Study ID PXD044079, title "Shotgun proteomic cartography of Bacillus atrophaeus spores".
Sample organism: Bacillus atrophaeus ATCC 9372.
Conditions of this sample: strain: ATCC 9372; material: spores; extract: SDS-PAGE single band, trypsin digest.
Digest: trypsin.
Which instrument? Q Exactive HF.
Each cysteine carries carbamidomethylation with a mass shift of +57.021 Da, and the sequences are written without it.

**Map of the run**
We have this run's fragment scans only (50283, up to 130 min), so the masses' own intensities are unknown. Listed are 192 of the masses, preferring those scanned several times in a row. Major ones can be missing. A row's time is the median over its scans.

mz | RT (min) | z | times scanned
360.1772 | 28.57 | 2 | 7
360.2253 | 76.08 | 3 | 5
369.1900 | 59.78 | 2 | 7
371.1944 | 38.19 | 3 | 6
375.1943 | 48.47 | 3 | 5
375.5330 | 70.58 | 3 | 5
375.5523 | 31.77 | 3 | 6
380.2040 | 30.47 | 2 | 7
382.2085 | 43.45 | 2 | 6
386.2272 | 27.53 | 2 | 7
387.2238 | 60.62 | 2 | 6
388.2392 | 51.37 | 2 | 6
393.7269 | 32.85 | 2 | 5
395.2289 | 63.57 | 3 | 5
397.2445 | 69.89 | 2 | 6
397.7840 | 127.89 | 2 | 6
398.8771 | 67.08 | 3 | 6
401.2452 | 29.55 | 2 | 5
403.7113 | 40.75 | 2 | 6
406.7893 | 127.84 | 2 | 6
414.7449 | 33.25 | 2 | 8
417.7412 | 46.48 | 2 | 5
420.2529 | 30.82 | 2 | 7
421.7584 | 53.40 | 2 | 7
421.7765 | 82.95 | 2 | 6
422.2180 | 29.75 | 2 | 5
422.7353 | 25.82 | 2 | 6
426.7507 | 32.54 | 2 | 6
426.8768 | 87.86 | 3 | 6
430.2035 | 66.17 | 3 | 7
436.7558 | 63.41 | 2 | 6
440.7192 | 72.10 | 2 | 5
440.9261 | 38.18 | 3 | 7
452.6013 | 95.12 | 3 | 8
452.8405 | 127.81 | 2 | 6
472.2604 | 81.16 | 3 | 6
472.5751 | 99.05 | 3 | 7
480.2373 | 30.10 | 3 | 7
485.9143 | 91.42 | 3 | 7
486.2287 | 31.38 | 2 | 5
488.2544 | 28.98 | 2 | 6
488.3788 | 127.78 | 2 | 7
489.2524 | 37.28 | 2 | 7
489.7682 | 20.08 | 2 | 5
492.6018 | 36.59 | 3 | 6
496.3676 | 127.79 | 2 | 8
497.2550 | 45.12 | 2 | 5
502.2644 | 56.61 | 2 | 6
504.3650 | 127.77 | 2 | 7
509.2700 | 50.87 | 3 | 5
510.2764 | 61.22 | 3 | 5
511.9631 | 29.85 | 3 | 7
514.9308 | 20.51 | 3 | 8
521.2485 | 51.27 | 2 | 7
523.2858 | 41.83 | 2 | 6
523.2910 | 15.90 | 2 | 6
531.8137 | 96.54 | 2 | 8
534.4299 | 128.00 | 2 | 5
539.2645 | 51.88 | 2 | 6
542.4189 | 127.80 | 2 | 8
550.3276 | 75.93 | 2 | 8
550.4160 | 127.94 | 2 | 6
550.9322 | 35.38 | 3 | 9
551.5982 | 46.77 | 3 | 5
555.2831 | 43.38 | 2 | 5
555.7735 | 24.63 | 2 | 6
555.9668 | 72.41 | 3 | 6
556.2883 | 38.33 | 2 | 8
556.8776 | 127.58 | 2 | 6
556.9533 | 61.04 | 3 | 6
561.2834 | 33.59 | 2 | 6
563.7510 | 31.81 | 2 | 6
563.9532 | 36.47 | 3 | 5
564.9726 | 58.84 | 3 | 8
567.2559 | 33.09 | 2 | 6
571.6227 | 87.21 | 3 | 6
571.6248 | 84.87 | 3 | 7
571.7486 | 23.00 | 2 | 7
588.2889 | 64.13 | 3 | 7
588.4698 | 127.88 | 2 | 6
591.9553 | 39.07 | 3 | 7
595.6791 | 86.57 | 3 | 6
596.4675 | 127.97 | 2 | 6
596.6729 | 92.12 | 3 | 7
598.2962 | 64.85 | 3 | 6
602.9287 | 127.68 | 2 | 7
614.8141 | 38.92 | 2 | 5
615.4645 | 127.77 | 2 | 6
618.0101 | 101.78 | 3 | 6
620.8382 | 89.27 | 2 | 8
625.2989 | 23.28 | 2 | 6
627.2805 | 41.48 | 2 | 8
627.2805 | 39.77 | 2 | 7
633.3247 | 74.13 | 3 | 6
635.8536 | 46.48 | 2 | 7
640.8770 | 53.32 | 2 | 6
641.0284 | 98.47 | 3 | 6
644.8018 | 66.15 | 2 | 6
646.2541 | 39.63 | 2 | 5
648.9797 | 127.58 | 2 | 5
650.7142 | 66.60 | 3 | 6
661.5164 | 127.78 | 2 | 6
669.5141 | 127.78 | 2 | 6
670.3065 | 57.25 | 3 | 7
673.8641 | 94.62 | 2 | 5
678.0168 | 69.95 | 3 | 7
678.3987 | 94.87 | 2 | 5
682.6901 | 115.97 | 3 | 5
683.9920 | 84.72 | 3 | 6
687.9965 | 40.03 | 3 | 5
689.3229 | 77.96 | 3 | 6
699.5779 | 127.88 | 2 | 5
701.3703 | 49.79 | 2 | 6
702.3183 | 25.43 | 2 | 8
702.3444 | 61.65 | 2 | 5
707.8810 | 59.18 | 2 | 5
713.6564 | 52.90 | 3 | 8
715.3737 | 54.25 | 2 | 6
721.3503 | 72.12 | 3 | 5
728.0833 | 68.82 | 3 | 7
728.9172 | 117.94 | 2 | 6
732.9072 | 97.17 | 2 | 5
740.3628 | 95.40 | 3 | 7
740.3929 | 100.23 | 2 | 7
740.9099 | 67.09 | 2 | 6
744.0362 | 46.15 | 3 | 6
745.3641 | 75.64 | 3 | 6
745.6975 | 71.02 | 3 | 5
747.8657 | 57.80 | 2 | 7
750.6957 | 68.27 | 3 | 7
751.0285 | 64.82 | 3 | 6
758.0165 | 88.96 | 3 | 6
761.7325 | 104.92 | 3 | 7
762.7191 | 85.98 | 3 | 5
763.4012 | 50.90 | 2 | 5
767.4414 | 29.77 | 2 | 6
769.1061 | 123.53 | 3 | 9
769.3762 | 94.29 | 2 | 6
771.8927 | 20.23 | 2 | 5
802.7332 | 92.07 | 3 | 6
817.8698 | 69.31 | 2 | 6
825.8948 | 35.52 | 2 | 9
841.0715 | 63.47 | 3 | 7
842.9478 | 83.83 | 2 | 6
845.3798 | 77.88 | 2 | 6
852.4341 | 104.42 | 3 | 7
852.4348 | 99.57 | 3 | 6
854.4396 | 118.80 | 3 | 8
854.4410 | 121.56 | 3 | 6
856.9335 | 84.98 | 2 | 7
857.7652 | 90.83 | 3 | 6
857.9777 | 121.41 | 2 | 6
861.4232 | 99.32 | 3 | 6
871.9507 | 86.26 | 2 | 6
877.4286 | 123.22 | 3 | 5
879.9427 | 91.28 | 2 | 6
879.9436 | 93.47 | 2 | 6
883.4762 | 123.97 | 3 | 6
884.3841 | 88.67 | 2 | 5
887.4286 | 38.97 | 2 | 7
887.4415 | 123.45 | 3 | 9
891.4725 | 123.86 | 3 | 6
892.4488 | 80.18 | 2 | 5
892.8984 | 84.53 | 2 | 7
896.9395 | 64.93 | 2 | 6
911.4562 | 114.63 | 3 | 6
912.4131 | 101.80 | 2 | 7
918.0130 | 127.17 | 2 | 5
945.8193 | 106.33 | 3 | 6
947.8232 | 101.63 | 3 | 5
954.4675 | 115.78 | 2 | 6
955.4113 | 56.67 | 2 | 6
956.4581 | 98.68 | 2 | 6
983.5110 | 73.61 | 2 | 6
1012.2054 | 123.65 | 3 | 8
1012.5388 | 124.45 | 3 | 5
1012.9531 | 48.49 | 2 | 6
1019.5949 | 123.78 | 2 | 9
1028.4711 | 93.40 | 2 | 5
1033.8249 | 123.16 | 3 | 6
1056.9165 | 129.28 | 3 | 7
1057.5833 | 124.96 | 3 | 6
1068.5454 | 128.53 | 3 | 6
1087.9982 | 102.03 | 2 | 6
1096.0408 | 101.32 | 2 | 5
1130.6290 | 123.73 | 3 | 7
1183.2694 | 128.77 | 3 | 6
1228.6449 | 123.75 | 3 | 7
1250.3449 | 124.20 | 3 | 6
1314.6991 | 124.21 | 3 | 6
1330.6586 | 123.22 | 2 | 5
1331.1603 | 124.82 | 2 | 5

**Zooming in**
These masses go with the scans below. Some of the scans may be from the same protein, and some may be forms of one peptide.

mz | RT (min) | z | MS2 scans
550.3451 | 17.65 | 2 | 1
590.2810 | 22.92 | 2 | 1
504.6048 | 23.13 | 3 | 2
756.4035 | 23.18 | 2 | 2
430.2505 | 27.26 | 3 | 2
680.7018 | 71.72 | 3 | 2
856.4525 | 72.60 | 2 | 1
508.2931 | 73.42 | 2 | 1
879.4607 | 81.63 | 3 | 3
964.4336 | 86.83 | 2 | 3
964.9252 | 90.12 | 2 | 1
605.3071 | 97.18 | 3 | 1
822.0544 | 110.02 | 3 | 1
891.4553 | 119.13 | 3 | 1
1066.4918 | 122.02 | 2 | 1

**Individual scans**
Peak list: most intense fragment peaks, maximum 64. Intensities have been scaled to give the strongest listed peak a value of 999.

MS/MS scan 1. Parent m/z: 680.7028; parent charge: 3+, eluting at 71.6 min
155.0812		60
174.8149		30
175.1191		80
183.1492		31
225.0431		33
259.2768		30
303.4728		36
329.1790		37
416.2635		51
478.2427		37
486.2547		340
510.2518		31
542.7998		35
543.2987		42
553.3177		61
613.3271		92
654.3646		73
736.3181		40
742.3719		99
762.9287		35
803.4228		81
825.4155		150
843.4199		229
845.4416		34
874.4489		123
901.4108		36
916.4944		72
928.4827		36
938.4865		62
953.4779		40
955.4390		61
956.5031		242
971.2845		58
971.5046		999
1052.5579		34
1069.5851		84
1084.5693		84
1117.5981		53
Assignments:
175.1191  y(1) +R
416.2635  y(3) +LQ
553.3177  y(4) +H
654.3646  y(5) +T
874.4489  y(7) +GY
971.5046  y(8) +P
486.2547  y(8)++
542.7998  y(9)++ +L
329.1790  b(3) +KAE
613.3271  b(6) +ANV
742.3719  b(7) +E
843.4199  b(8) +T
956.5031  b(9) +I
1069.5851  b(10) +L
825.4155  b(8)-H2O
938.4865  b(9)-H2O
1052.5579  b(10)-NH3
155.0812  int(PG)
543.2987  y(9)++ iso1
Candidate: KAEANVETILPGYTHLQR (99%)
Protein: Argininosuccinate lyase (argH, A0ABM5M037)

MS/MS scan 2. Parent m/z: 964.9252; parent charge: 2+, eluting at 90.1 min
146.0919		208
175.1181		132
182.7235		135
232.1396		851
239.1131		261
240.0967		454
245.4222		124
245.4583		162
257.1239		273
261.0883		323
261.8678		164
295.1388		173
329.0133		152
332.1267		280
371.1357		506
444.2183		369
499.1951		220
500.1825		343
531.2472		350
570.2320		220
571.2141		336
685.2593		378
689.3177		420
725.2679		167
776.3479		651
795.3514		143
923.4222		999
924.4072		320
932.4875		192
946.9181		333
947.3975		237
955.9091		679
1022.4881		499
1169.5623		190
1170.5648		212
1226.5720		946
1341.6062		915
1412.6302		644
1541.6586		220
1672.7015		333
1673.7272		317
Assignments:
175.1181  y(1) +R
232.1396  y(2) +G
444.2183  y(4) +PD
531.2472  y(5) +S
689.3177  y(7) +GT
776.3479  y(8) +S
923.4222  y(9) +F
1022.4881  y(10) +V
1169.5623  y(11) +F
1226.5720  y(12) +G
1341.6062  y(13) +N[+0.9840]
1412.6302  y(14) +A
1541.6586  y(15) +E
1672.7015  y(16) +M
257.1239  b(2) +QQ
239.1131  b(2)-H2O
240.0967  b(2)-NH3
371.1357  b(3)-NH3
499.1951  b(4)-H2O
500.1825  b(4)-NH3
570.2320  b(5)-H2O
571.2141  b(5)-NH3
685.2593  b(6)-H2O
955.9091  p-H2O++
261.0883  int(ME)
332.1267  int(MEA)
1170.5648  y(11) iso1
Candidate: QQMEAN[+0.9840]GFVFSGTSPDGR (99%)
Protein: CTP synthase (pyrG, A0ABN3ZDM4)

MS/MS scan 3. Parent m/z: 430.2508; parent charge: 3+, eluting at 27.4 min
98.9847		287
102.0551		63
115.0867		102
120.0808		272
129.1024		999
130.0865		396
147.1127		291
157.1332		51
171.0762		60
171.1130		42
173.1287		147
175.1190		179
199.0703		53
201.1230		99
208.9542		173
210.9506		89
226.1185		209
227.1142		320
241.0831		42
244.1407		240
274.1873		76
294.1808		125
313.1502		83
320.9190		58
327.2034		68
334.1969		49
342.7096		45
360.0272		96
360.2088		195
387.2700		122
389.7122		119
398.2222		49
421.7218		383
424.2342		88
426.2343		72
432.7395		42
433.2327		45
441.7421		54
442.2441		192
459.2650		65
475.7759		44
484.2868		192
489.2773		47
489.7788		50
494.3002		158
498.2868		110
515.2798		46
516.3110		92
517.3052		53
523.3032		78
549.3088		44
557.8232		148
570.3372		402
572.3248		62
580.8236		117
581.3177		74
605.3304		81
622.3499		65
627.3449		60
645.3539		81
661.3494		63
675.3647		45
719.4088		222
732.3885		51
Assignments:
147.1127  y(1) +K
294.1808  y(2) +F
494.3002  y(4) +SL
622.3499  y(5) +Q
719.4088  y(6) +P
360.2088  y(6)++
523.3032  y(9)++ +PTK
244.1407  b(2) +SR
442.2441  b(4) +PT
570.3372  b(5) +K
334.1969  b(6)++ +P
398.2222  b(7)++ +Q
441.7421  b(8)++ +S
498.2868  b(9)++ +L
129.1024  y(1)-H2O
130.0865  y(1)-NH3
605.3304  y(5)-NH3
227.1142  b(2)-NH3
424.2342  b(4)-H2O
389.7122  b(7)-NH3++
432.7395  b(8)-H2O++
433.2327  b(8)-NH3++
489.2773  b(9)-H2O++
489.7788  b(9)-NH3++
173.1287  int(SL-CO)
201.1230  int(SL)
226.1185  int(PQ)
313.1502  int(PQS)
327.2034  int(PTK)
426.2343  int(PQSL)
120.0808  immonium F
Candidate: SRPTKPQSLFK (99%)
Protein: CTP synthase (pyrG, A0ABN3ZDM4)
Another precursor seems to contribute: QSEELVR/2 at m/z 430.73, with y(1) 175.1190, y(2) 274.1873, y(3) 387.2700, y(4) 516.3110, y(5) 645.3539, y(6) 732.3885

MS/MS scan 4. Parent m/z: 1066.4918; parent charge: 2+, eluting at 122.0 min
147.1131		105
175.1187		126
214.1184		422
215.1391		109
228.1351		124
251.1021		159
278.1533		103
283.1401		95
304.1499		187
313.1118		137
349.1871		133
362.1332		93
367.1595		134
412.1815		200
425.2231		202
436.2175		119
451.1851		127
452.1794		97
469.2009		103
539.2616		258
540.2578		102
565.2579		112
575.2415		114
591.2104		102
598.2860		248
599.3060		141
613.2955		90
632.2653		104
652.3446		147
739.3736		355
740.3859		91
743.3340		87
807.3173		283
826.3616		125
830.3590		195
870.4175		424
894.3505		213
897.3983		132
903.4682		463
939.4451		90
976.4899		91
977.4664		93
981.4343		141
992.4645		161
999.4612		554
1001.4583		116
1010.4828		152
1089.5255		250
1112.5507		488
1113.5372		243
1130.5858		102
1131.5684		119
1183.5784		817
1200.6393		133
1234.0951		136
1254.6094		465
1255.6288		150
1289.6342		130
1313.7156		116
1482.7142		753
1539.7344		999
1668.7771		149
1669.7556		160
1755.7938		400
Assignments:
147.1131  y(1) +K
278.1533  y(2) +M
425.2231  y(3) +F
539.2616  y(4) +N
652.3446  y(5) +L
739.3736  y(6) +S
870.4175  y(7) +M
999.4612  y(8) +E
1112.5507  y(9) +L
1183.5784  y(10) +A
1254.6094  y(11) +A
1482.7142  y(13) +PM
1539.7344  y(14) +G
1668.7771  y(15) +E
1755.7938  y(16) +S
214.1184  b(3) +GGV
981.4343  y(8)-H2O
575.2415  b(6)-H2O
632.2653  b(7)-H2O
228.1351  int(LN)
251.1021  int(YS)
613.2955  int(PMAALE)
Candidate: GGVYSEGPMAALEMSLNFMK (99%)
Protein: FMN dependent NADH:quinone oxidoreductase (azoR, A0ABM5LY00)

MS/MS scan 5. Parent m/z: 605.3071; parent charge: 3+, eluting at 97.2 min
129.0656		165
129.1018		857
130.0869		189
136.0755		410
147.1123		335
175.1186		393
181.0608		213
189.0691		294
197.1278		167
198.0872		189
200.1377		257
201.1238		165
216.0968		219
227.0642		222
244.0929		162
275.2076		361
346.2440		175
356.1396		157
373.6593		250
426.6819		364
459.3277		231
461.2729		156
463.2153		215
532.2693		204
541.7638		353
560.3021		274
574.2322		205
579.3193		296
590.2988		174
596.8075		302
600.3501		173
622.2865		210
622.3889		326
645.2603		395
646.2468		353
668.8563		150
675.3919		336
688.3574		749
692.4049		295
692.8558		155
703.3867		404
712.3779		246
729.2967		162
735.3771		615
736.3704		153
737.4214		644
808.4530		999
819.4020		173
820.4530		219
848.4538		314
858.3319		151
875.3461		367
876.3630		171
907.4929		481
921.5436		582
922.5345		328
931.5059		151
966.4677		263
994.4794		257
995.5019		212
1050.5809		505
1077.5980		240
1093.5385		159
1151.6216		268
Assignments:
147.1123  y(1) +K
275.2076  y(2) +K
346.2440  y(3) +A
459.3277  y(4) +L
622.3889  y(5) +Y
737.4214  y(6) +D
808.4530  y(7) +A
921.5436  y(8) +L
461.2729  y(8)++
1050.5809  y(9) +E
1151.6216  y(10) +T
668.8563  y(12)++ +NA
712.3779  y(13)++ +S
244.0929  b(2) +QD
129.1018  y(1)-H2O
130.0869  y(1)-NH3
227.0642  b(2)-NH3
645.2603  b(6)-H2O
646.2468  b(6)-NH3
875.3461  b(8)-H2O
216.0968  a(2)
463.2153  int(LADY)
136.0755  immonium Y
Candidate: QDFSNATELADYLAKK (90%)
Protein: Argininosuccinate lyase (argH, A0ABM5M037)
Another precursor seems to contribute: AHDQAVLIFMGAGDIQK/3 at m/z 605.31, with y(5) 560.3021, y(7) 688.3574, b(7) 735.3771, y(8) 819.4020, y(9) 966.4677

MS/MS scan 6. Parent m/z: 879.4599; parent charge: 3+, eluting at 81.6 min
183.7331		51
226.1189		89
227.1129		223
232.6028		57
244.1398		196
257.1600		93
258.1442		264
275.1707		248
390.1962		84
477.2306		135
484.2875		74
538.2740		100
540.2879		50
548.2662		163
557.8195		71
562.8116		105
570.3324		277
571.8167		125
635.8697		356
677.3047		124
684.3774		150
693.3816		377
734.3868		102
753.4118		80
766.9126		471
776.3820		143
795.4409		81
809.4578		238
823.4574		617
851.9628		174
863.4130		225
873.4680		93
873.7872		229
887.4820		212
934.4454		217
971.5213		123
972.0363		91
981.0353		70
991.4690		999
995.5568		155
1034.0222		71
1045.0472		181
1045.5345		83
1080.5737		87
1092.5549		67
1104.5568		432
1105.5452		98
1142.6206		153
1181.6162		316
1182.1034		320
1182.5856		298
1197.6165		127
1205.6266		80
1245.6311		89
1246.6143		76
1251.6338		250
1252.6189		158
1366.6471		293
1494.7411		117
Compared with scan 3, this peptide measures about 1347.63 Da heavier. The peaks in common include scan 3's b(2) and b(5). Moved by the same mass, divided by the ion's charge: that scan's y(1) to 1494.7411 (y(14) here), y(6)++ to 1034.0222 (y(19)++ here).
Assignments:
275.1707  y(2) +QK
390.1962  y(3) +D
477.2306  y(4) +S
548.2662  y(5) +A
677.3047  y(6) +E
776.3820  y(7) +V
863.4130  y(8) +S
934.4454  y(9) +A
991.4690  y(10) +G
1104.5568  y(11) +I
1251.6338  y(12) +F
1366.6471  y(13) +D
1494.7411  y(14) +K
1034.0222  y(19)++
244.1398  b(2) +SR
570.3324  b(5) +PTK
795.4409  b(7) +PQ
995.5568  b(9) +SL
1142.6206  b(10) +F
571.8167  b(10)++
635.8697  b(11)++ +K
693.3816  b(12)++ +D
766.9126  b(13)++ +F
823.4574  b(14)++ +I
851.9628  b(15)++ +G
887.4820  b(16)++ +A
1045.0472  b(19)++ +SVE
1080.5737  b(20)++ +A
1181.6162  b(22)++ +SD
1245.6311  b(23)++ +Q
257.1600  y(2)-H2O
258.1442  y(2)-NH3
227.1129  b(2)-NH3
562.8116  b(10)-H2O++
684.3774  b(12)-H2O++
971.5213  b(18)-H2O++
972.0363  b(18)-NH3++
873.4680  p-H2O+++
873.7872  p-NH3+++
226.1189  int(PQ)
Candidate: SRPTKPQSLFKDFIGASVEASDQK (99%)
Protein: CTP synthase (pyrG, A0ABN3ZDM4)

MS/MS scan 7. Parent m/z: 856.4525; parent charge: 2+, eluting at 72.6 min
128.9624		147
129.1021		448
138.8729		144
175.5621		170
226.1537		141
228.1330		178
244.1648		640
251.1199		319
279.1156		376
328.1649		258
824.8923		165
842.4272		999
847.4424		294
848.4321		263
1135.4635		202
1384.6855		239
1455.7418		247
Assignments:
1384.6855  y(12)
1455.7418  y(13) +A
129.1021  y(1)-H2O
847.4424  p-H2O++
Candidate: KQASTADVYLNQFVK (60%); alternatively something unlisted (40%)
Protein: FMN dependent NADH:quinone oxidoreductase (azoR, A0ABM5LY00), if the peptide is right

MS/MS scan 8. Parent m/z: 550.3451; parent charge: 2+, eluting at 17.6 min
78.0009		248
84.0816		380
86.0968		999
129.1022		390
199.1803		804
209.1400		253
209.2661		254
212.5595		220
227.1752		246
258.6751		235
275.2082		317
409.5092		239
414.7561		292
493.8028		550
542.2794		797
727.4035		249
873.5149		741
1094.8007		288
Assignments:
275.2082  y(2) +KK
873.5149  y(8)
493.8028  y(9)++ +L
227.1752  b(2) +IL
129.1022  y(1)-H2O
199.1803  a(2)
84.0816  immonium K-NH3
86.0968  immonium L/I
Candidate: ILGNGKLEKK (90%)
Protein: Large ribosomal subunit protein uL15 (rplO, A0ABN3ZFF4)

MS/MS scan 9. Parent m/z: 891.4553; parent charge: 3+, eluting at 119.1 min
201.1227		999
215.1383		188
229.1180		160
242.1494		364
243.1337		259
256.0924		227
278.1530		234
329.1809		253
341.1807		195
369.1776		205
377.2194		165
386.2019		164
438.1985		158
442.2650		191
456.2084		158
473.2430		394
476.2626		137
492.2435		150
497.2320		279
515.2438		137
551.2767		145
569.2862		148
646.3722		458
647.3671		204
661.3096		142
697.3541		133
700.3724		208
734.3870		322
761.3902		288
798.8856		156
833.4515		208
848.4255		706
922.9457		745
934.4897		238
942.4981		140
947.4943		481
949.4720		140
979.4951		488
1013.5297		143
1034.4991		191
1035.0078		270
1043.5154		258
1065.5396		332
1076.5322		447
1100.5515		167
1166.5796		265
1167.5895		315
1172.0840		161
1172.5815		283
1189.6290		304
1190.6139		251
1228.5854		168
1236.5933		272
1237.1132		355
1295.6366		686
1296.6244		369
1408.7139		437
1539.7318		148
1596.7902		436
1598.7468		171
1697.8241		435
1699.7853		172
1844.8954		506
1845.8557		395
Assignments:
278.1530  y(2) +MK
377.2194  y(3) +V
492.2435  y(4) +D
734.3870  y(6) +NK
833.4515  y(7) +V
934.4897  y(8) +T
1065.5396  y(9) +M
1166.5796  y(10) +T
1295.6366  y(11) +E
1408.7139  y(12) +I
1539.7318  y(13) +M
1596.7902  y(14) +G
798.8856  y(14)++
1697.8241  y(15) +T
1844.8954  y(16) +F
922.9457  y(16)++
979.4951  y(17)++ +I
1043.5154  y(18)++ +Q
1172.0840  y(21)++ +GSL
1236.5933  y(22)++ +E
201.1227  b(2) +TV
761.3902  y(13)-H2O++
1034.4991  y(18)-H2O++
1035.0078  y(18)-NH3++
369.1776  b(4)-H2O
456.2084  b(5)-H2O
569.2862  b(6)-H2O
697.3541  b(7)-H2O
215.1383  int(IE-CO)
229.1180  int(VE)
242.1494  int(LQ)
243.1337  int(IE)
329.1809  int(SLQ)
386.2019  int(GSLQ)
442.2650  int(SLQI)
1167.5895  y(10) iso1
1172.5815  y(21)++ iso1
Candidate: TVEGSLQIFTGMIETMTVNKDVMK (90%)
Protein: Argininosuccinate lyase (argH, A0ABM5M037)

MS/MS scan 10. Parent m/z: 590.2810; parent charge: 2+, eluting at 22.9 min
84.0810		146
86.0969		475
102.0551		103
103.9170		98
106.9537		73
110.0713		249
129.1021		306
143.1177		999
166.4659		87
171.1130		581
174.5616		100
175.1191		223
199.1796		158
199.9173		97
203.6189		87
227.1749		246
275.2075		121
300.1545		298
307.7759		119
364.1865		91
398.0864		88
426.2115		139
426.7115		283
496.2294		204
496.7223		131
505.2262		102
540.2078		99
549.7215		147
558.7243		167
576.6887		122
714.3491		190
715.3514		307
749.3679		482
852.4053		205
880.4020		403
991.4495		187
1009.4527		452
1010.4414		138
Assignments:
275.2075  y(2) +KK
749.3679  y(6)
880.4020  y(7) +M
1009.4527  y(8) +E
505.2262  y(8)++
171.1130  b(2) +GI
300.1545  b(3) +E
129.1021  y(1)-H2O
991.4495  y(8)-H2O
496.2294  y(8)-H2O++
496.7223  y(8)-NH3++
143.1177  a(2)
84.0810  immonium K-NH3
86.0969  immonium L/I
102.0551  immonium E
Candidate: GIEMSEEEKK (90%)
Protein: FMN dependent NADH:quinone oxidoreductase (azoR, A0ABM5LY00)

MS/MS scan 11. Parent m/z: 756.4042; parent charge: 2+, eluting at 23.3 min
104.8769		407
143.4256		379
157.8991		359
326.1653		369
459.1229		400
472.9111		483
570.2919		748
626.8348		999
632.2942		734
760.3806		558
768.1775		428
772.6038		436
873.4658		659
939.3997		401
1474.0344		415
Assignments:
632.2942  y(6)
760.3806  y(7) +K
873.4658  y(8) +L
570.2919  y(10)++ +HE
626.8348  y(11)++ +L
Candidate: MKLHELKPSEGSR (90%)
Protein: Large ribosomal subunit protein uL15 (rplO, A0ABN3ZFF4)

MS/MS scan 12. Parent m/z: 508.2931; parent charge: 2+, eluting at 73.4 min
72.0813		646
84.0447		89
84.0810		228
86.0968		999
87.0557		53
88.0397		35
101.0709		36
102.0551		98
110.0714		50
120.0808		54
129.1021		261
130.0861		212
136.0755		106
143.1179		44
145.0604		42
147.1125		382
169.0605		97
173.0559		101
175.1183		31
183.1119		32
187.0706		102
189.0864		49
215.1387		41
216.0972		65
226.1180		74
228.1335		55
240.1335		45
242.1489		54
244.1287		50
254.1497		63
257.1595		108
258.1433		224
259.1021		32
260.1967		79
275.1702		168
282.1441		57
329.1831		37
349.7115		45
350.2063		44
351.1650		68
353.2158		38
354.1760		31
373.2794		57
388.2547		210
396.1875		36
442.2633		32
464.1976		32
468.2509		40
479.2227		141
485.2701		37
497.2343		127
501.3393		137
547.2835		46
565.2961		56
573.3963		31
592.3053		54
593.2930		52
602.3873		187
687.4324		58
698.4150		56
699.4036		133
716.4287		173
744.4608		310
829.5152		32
Assignments:
147.1125  y(1) +K
275.1702  y(2) +Q
388.2547  y(3) +L
501.3393  y(4) +L
602.3873  y(5) +T
716.4287  y(6) +N
829.5152  y(7) +L
187.0706  b(2) +EG
129.1021  y(1)-H2O
130.0861  y(1)-NH3
257.1595  y(2)-H2O
258.1433  y(2)-NH3
698.4150  y(6)-H2O
699.4036  y(6)-NH3
349.7115  y(6)-H2O++
350.2063  y(6)-NH3++
169.0605  b(2)-H2O
282.1441  b(3)-H2O
396.1875  b(4)-H2O
497.2343  b(5)-H2O
102.0551  a(1)
215.1387  int(TL)
216.0972  int(NT)
228.1335  int(LN)
242.1489  int(LQ)
329.1831  int(LNT)
442.2633  int(LNTL)
84.0447  immonium E-H2O
84.0810  immonium K-NH3
86.0968  immonium L/I
87.0557  immonium N
101.0709  immonium Q
Candidate: EGLNTLLQK (99%)
Protein: Argininosuccinate lyase (argH, A0ABM5M037)

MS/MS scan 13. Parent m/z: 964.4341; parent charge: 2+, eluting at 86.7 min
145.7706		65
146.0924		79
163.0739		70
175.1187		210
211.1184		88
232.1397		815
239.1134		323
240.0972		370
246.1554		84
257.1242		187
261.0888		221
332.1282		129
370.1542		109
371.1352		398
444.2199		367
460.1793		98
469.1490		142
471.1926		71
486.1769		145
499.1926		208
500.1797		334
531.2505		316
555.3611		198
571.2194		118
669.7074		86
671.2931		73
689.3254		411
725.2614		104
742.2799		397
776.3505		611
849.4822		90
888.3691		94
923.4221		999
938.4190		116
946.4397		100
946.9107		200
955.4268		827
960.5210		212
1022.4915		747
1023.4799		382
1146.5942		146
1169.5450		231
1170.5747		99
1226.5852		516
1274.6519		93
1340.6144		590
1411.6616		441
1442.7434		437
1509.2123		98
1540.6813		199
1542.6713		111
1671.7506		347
Relative to scan 2, this peptide measures about 0.98 Da lighter. Shared peaks include scan 2's y(4), y(5), y(7), y(8), y(9), y(10), y(11) and y(12). Moved by the same mass: that scan's y(13) to 1340.6144, y(14) to 1411.6616, y(15) to 1540.6813, y(16) to 1671.7506.
Assignments:
175.1187  y(1) +R
232.1397  y(2) +G
444.2199  y(4) +PD
531.2505  y(5) +S
689.3254  y(7) +GT
776.3505  y(8) +S
923.4221  y(9) +F
1022.4915  y(10) +V
1169.5450  y(11) +F
1226.5852  y(12) +G
1340.6144  y(13) +N
1411.6616  y(14) +A
1540.6813  y(15) +E
1671.7506  y(16) +M
257.1242  b(2) +QQ
239.1134  b(2)-H2O
240.0972  b(2)-NH3
370.1542  b(3)-H2O
371.1352  b(3)-NH3
499.1926  b(4)-H2O
500.1797  b(4)-NH3
571.2194  b(5)-NH3
742.2799  b(7)-NH3
888.3691  b(8)-H2O
955.4268  p-H2O++
261.0888  int(ME)
332.1282  int(MEA)
Candidate: QQMEANGFVFSGTSPDGR (99%)
Protein: CTP synthase (pyrG, A0ABN3ZDM4)

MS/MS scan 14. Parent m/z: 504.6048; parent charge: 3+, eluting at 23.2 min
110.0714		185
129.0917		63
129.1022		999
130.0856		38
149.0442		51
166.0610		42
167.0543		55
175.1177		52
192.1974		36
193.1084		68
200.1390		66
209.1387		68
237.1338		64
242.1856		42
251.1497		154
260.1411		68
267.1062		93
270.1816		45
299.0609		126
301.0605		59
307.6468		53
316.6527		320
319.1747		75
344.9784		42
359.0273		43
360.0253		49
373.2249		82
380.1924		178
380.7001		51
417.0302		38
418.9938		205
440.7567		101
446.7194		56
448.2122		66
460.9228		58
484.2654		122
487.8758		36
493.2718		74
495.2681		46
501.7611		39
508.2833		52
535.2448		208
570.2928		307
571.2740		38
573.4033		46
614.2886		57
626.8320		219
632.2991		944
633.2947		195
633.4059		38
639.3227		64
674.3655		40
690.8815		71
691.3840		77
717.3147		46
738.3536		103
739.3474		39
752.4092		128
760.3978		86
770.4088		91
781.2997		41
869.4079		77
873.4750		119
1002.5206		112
Same neutral mass as scan 11, at another charge and at about the same time. The peaks in common include scan 11's y(6), y(7), y(8), y(10)++ and y(11)++.
Assignments:
175.1177  y(1) +R
319.1747  y(3) +GS
448.2122  y(4) +E
535.2448  y(5) +S
632.2991  y(6) +P
316.6527  y(6)++
760.3978  y(7) +K
380.7001  y(7)++
873.4750  y(8) +L
1002.5206  y(9) +E
501.7611  y(9)++
570.2928  y(10)++ +H
626.8320  y(11)++ +L
690.8815  y(12)++ +K
460.9228  y(12)+++
260.1411  b(2) +MK
373.2249  b(3) +L
639.3227  b(5) +HE
752.4092  b(6) +L
440.7567  b(7)++ +K
614.2886  y(6)-H2O
307.6468  y(6)-H2O++
242.1856  int(KL)
251.1497  int(LH)
267.1062  int(HE)
380.1924  int(LHE)
493.2718  int(LHEL)
508.2833  int(KLHE)
110.0714  immonium H
691.3840  y(12)++ iso1
Candidate: MKLHELKPSEGSR (99%)
Protein: Large ribosomal subunit protein uL15 (rplO, A0ABN3ZFF4)

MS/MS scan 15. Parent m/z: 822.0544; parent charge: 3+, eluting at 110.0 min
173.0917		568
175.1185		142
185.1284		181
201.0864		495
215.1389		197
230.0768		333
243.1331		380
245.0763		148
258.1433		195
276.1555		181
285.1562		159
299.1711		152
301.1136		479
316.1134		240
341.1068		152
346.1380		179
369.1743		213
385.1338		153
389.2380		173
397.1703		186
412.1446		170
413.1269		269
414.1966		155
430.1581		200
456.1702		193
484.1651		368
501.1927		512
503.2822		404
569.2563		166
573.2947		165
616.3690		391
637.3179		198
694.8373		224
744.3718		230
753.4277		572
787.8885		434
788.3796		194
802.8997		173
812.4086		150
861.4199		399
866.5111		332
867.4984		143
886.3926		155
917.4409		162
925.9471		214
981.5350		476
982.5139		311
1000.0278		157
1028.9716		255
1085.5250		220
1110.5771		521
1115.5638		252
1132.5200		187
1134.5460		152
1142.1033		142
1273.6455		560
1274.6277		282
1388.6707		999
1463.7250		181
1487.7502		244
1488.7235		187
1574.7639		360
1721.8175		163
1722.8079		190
Assignments:
276.1555  y(2) +EK
389.2380  y(3) +I
503.2822  y(4) +N
616.3690  y(5) +L
753.4277  y(6) +H
866.5111  y(7) +I
981.5350  y(8) +D
1110.5771  y(9) +E
1273.6455  y(10) +Y
637.3179  y(10)++
1388.6707  y(11) +D
694.8373  y(11)++
1487.7502  y(12) +V
744.3718  y(12)++
1574.7639  y(13) +S
787.8885  y(13)++
1721.8175  y(14) +F
861.4199  y(14)++
925.9471  y(15)++ +E
201.0864  b(2) +AE
316.1134  b(3) +D
430.1581  b(4) +N
501.1927  b(5) +A
258.1433  y(2)-H2O
917.4409  y(15)-NH3++
412.1446  b(4)-H2O
413.1269  b(4)-NH3
484.1651  b(5)-NH3
173.0917  a(2)
185.1284  int(AL)
215.1389  int(LE-CO)
230.0768  int(DN)
243.1331  int(LE)
245.0763  int(ED)
299.1711  int(NAL)
301.1136  int(DNA)
414.1966  int(DNAL)
1722.8079  y(14) iso1
Candidate: AEDNALEFSVDYEDIHLNIEK (99%)
Protein: Argininosuccinate lyase (argH, A0ABM5M037)

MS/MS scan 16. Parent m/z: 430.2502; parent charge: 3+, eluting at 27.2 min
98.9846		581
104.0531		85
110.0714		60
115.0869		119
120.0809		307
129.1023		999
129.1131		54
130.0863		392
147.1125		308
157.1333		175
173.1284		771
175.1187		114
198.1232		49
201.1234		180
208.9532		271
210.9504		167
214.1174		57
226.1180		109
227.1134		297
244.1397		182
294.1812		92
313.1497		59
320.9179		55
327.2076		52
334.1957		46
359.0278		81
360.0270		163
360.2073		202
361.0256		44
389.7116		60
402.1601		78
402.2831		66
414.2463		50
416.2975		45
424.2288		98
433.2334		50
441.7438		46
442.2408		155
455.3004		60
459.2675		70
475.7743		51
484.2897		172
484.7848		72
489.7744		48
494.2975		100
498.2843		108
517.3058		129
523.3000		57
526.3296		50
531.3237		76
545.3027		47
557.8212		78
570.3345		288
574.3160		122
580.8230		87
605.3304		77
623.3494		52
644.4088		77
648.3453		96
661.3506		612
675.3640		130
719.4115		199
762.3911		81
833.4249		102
Same precursor as scan 3 and at about the same time. Recurring here: that scan's b(8)++, b(9)++, y(1), y(2), y(4), y(6), y(6)++ and y(9)++.
Assignments:
147.1125  y(1) +K
294.1812  y(2) +F
494.2975  y(4) +SL
719.4115  y(6) +PQ
360.2073  y(6)++
523.3000  y(9)++ +PTK
244.1397  b(2) +SR
442.2408  b(4) +PT
570.3345  b(5) +K
334.1957  b(6)++ +P
441.7438  b(8)++ +QS
498.2843  b(9)++ +L
129.1023  y(1)-H2O
130.0863  y(1)-NH3
605.3304  y(5)-NH3
227.1134  b(2)-NH3
424.2288  b(4)-H2O
389.7116  b(7)-NH3++
433.2334  b(8)-NH3++
489.7744  b(9)-NH3++
414.2463  a(4)
313.1497  int(PQS)
120.0809  immonium F
129.1131  immonium R
Candidate: SRPTKPQSLFK (99%)
Protein: CTP synthase (pyrG, A0ABN3ZDM4)

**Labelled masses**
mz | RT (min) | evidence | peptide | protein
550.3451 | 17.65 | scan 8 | ILGNGKLEKK | rplO
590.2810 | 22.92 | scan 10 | GIEMSEEEKK | azoR
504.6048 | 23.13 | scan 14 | MKLHELKPSEGSR | rplO
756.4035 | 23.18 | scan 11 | MKLHELKPSEGSR | rplO
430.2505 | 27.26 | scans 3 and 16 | SRPTKPQSLFK | pyrG
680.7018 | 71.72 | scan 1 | KAEANVETILPGYTHLQR | argH
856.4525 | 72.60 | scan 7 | KQASTADVYLNQFVK (uncertain) | azoR, if the peptide is right
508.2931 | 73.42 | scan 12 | EGLNTLLQK | argH
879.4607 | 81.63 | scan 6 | SRPTKPQSLFKDFIGASVEASDQK | pyrG
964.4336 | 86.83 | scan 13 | QQMEANGFVFSGTSPDGR | pyrG
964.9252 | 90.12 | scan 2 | QQMEAN[+0.9840]GFVFSGTSPDGR | pyrG
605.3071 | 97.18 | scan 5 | QDFSNATELADYLAKK | argH
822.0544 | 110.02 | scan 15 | AEDNALEFSVDYEDIHLNIEK | argH
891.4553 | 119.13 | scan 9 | TVEGSLQIFTGMIETMTVNKDVMK | argH
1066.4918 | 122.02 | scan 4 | GGVYSEGPMAALEMSLNFMK | azoR

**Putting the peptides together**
- Scans 1, 5, 9, 12 and 15: 5 peptides of Argininosuccinate lyase (argH, A0ABM5M037). These scans cover residues 61-90, 142-159, 334-357 and 362-377 of its 460 residues.
- Scans 2, 3, 6, 13 and 16: 3 peptides of CTP synthase (pyrG, A0ABN3ZDM4). These scans cover residues 471-488 and 512-535 of its 535 residues.
- Scans 4 and 10: 2 peptides of FMN dependent NADH:quinone oxidoreductase (azoR, A0ABM5LY00). These scans cover residues 66-75 and 145-164 of its 208 residues. Scan 7 may belong here too.
- Scans 8, 11 and 14: 2 peptides of Large ribosomal subunit protein uL15 (rplO, A0ABN3ZFF4). These scans cover residues 1-13 and 111-120 of its 146 residues.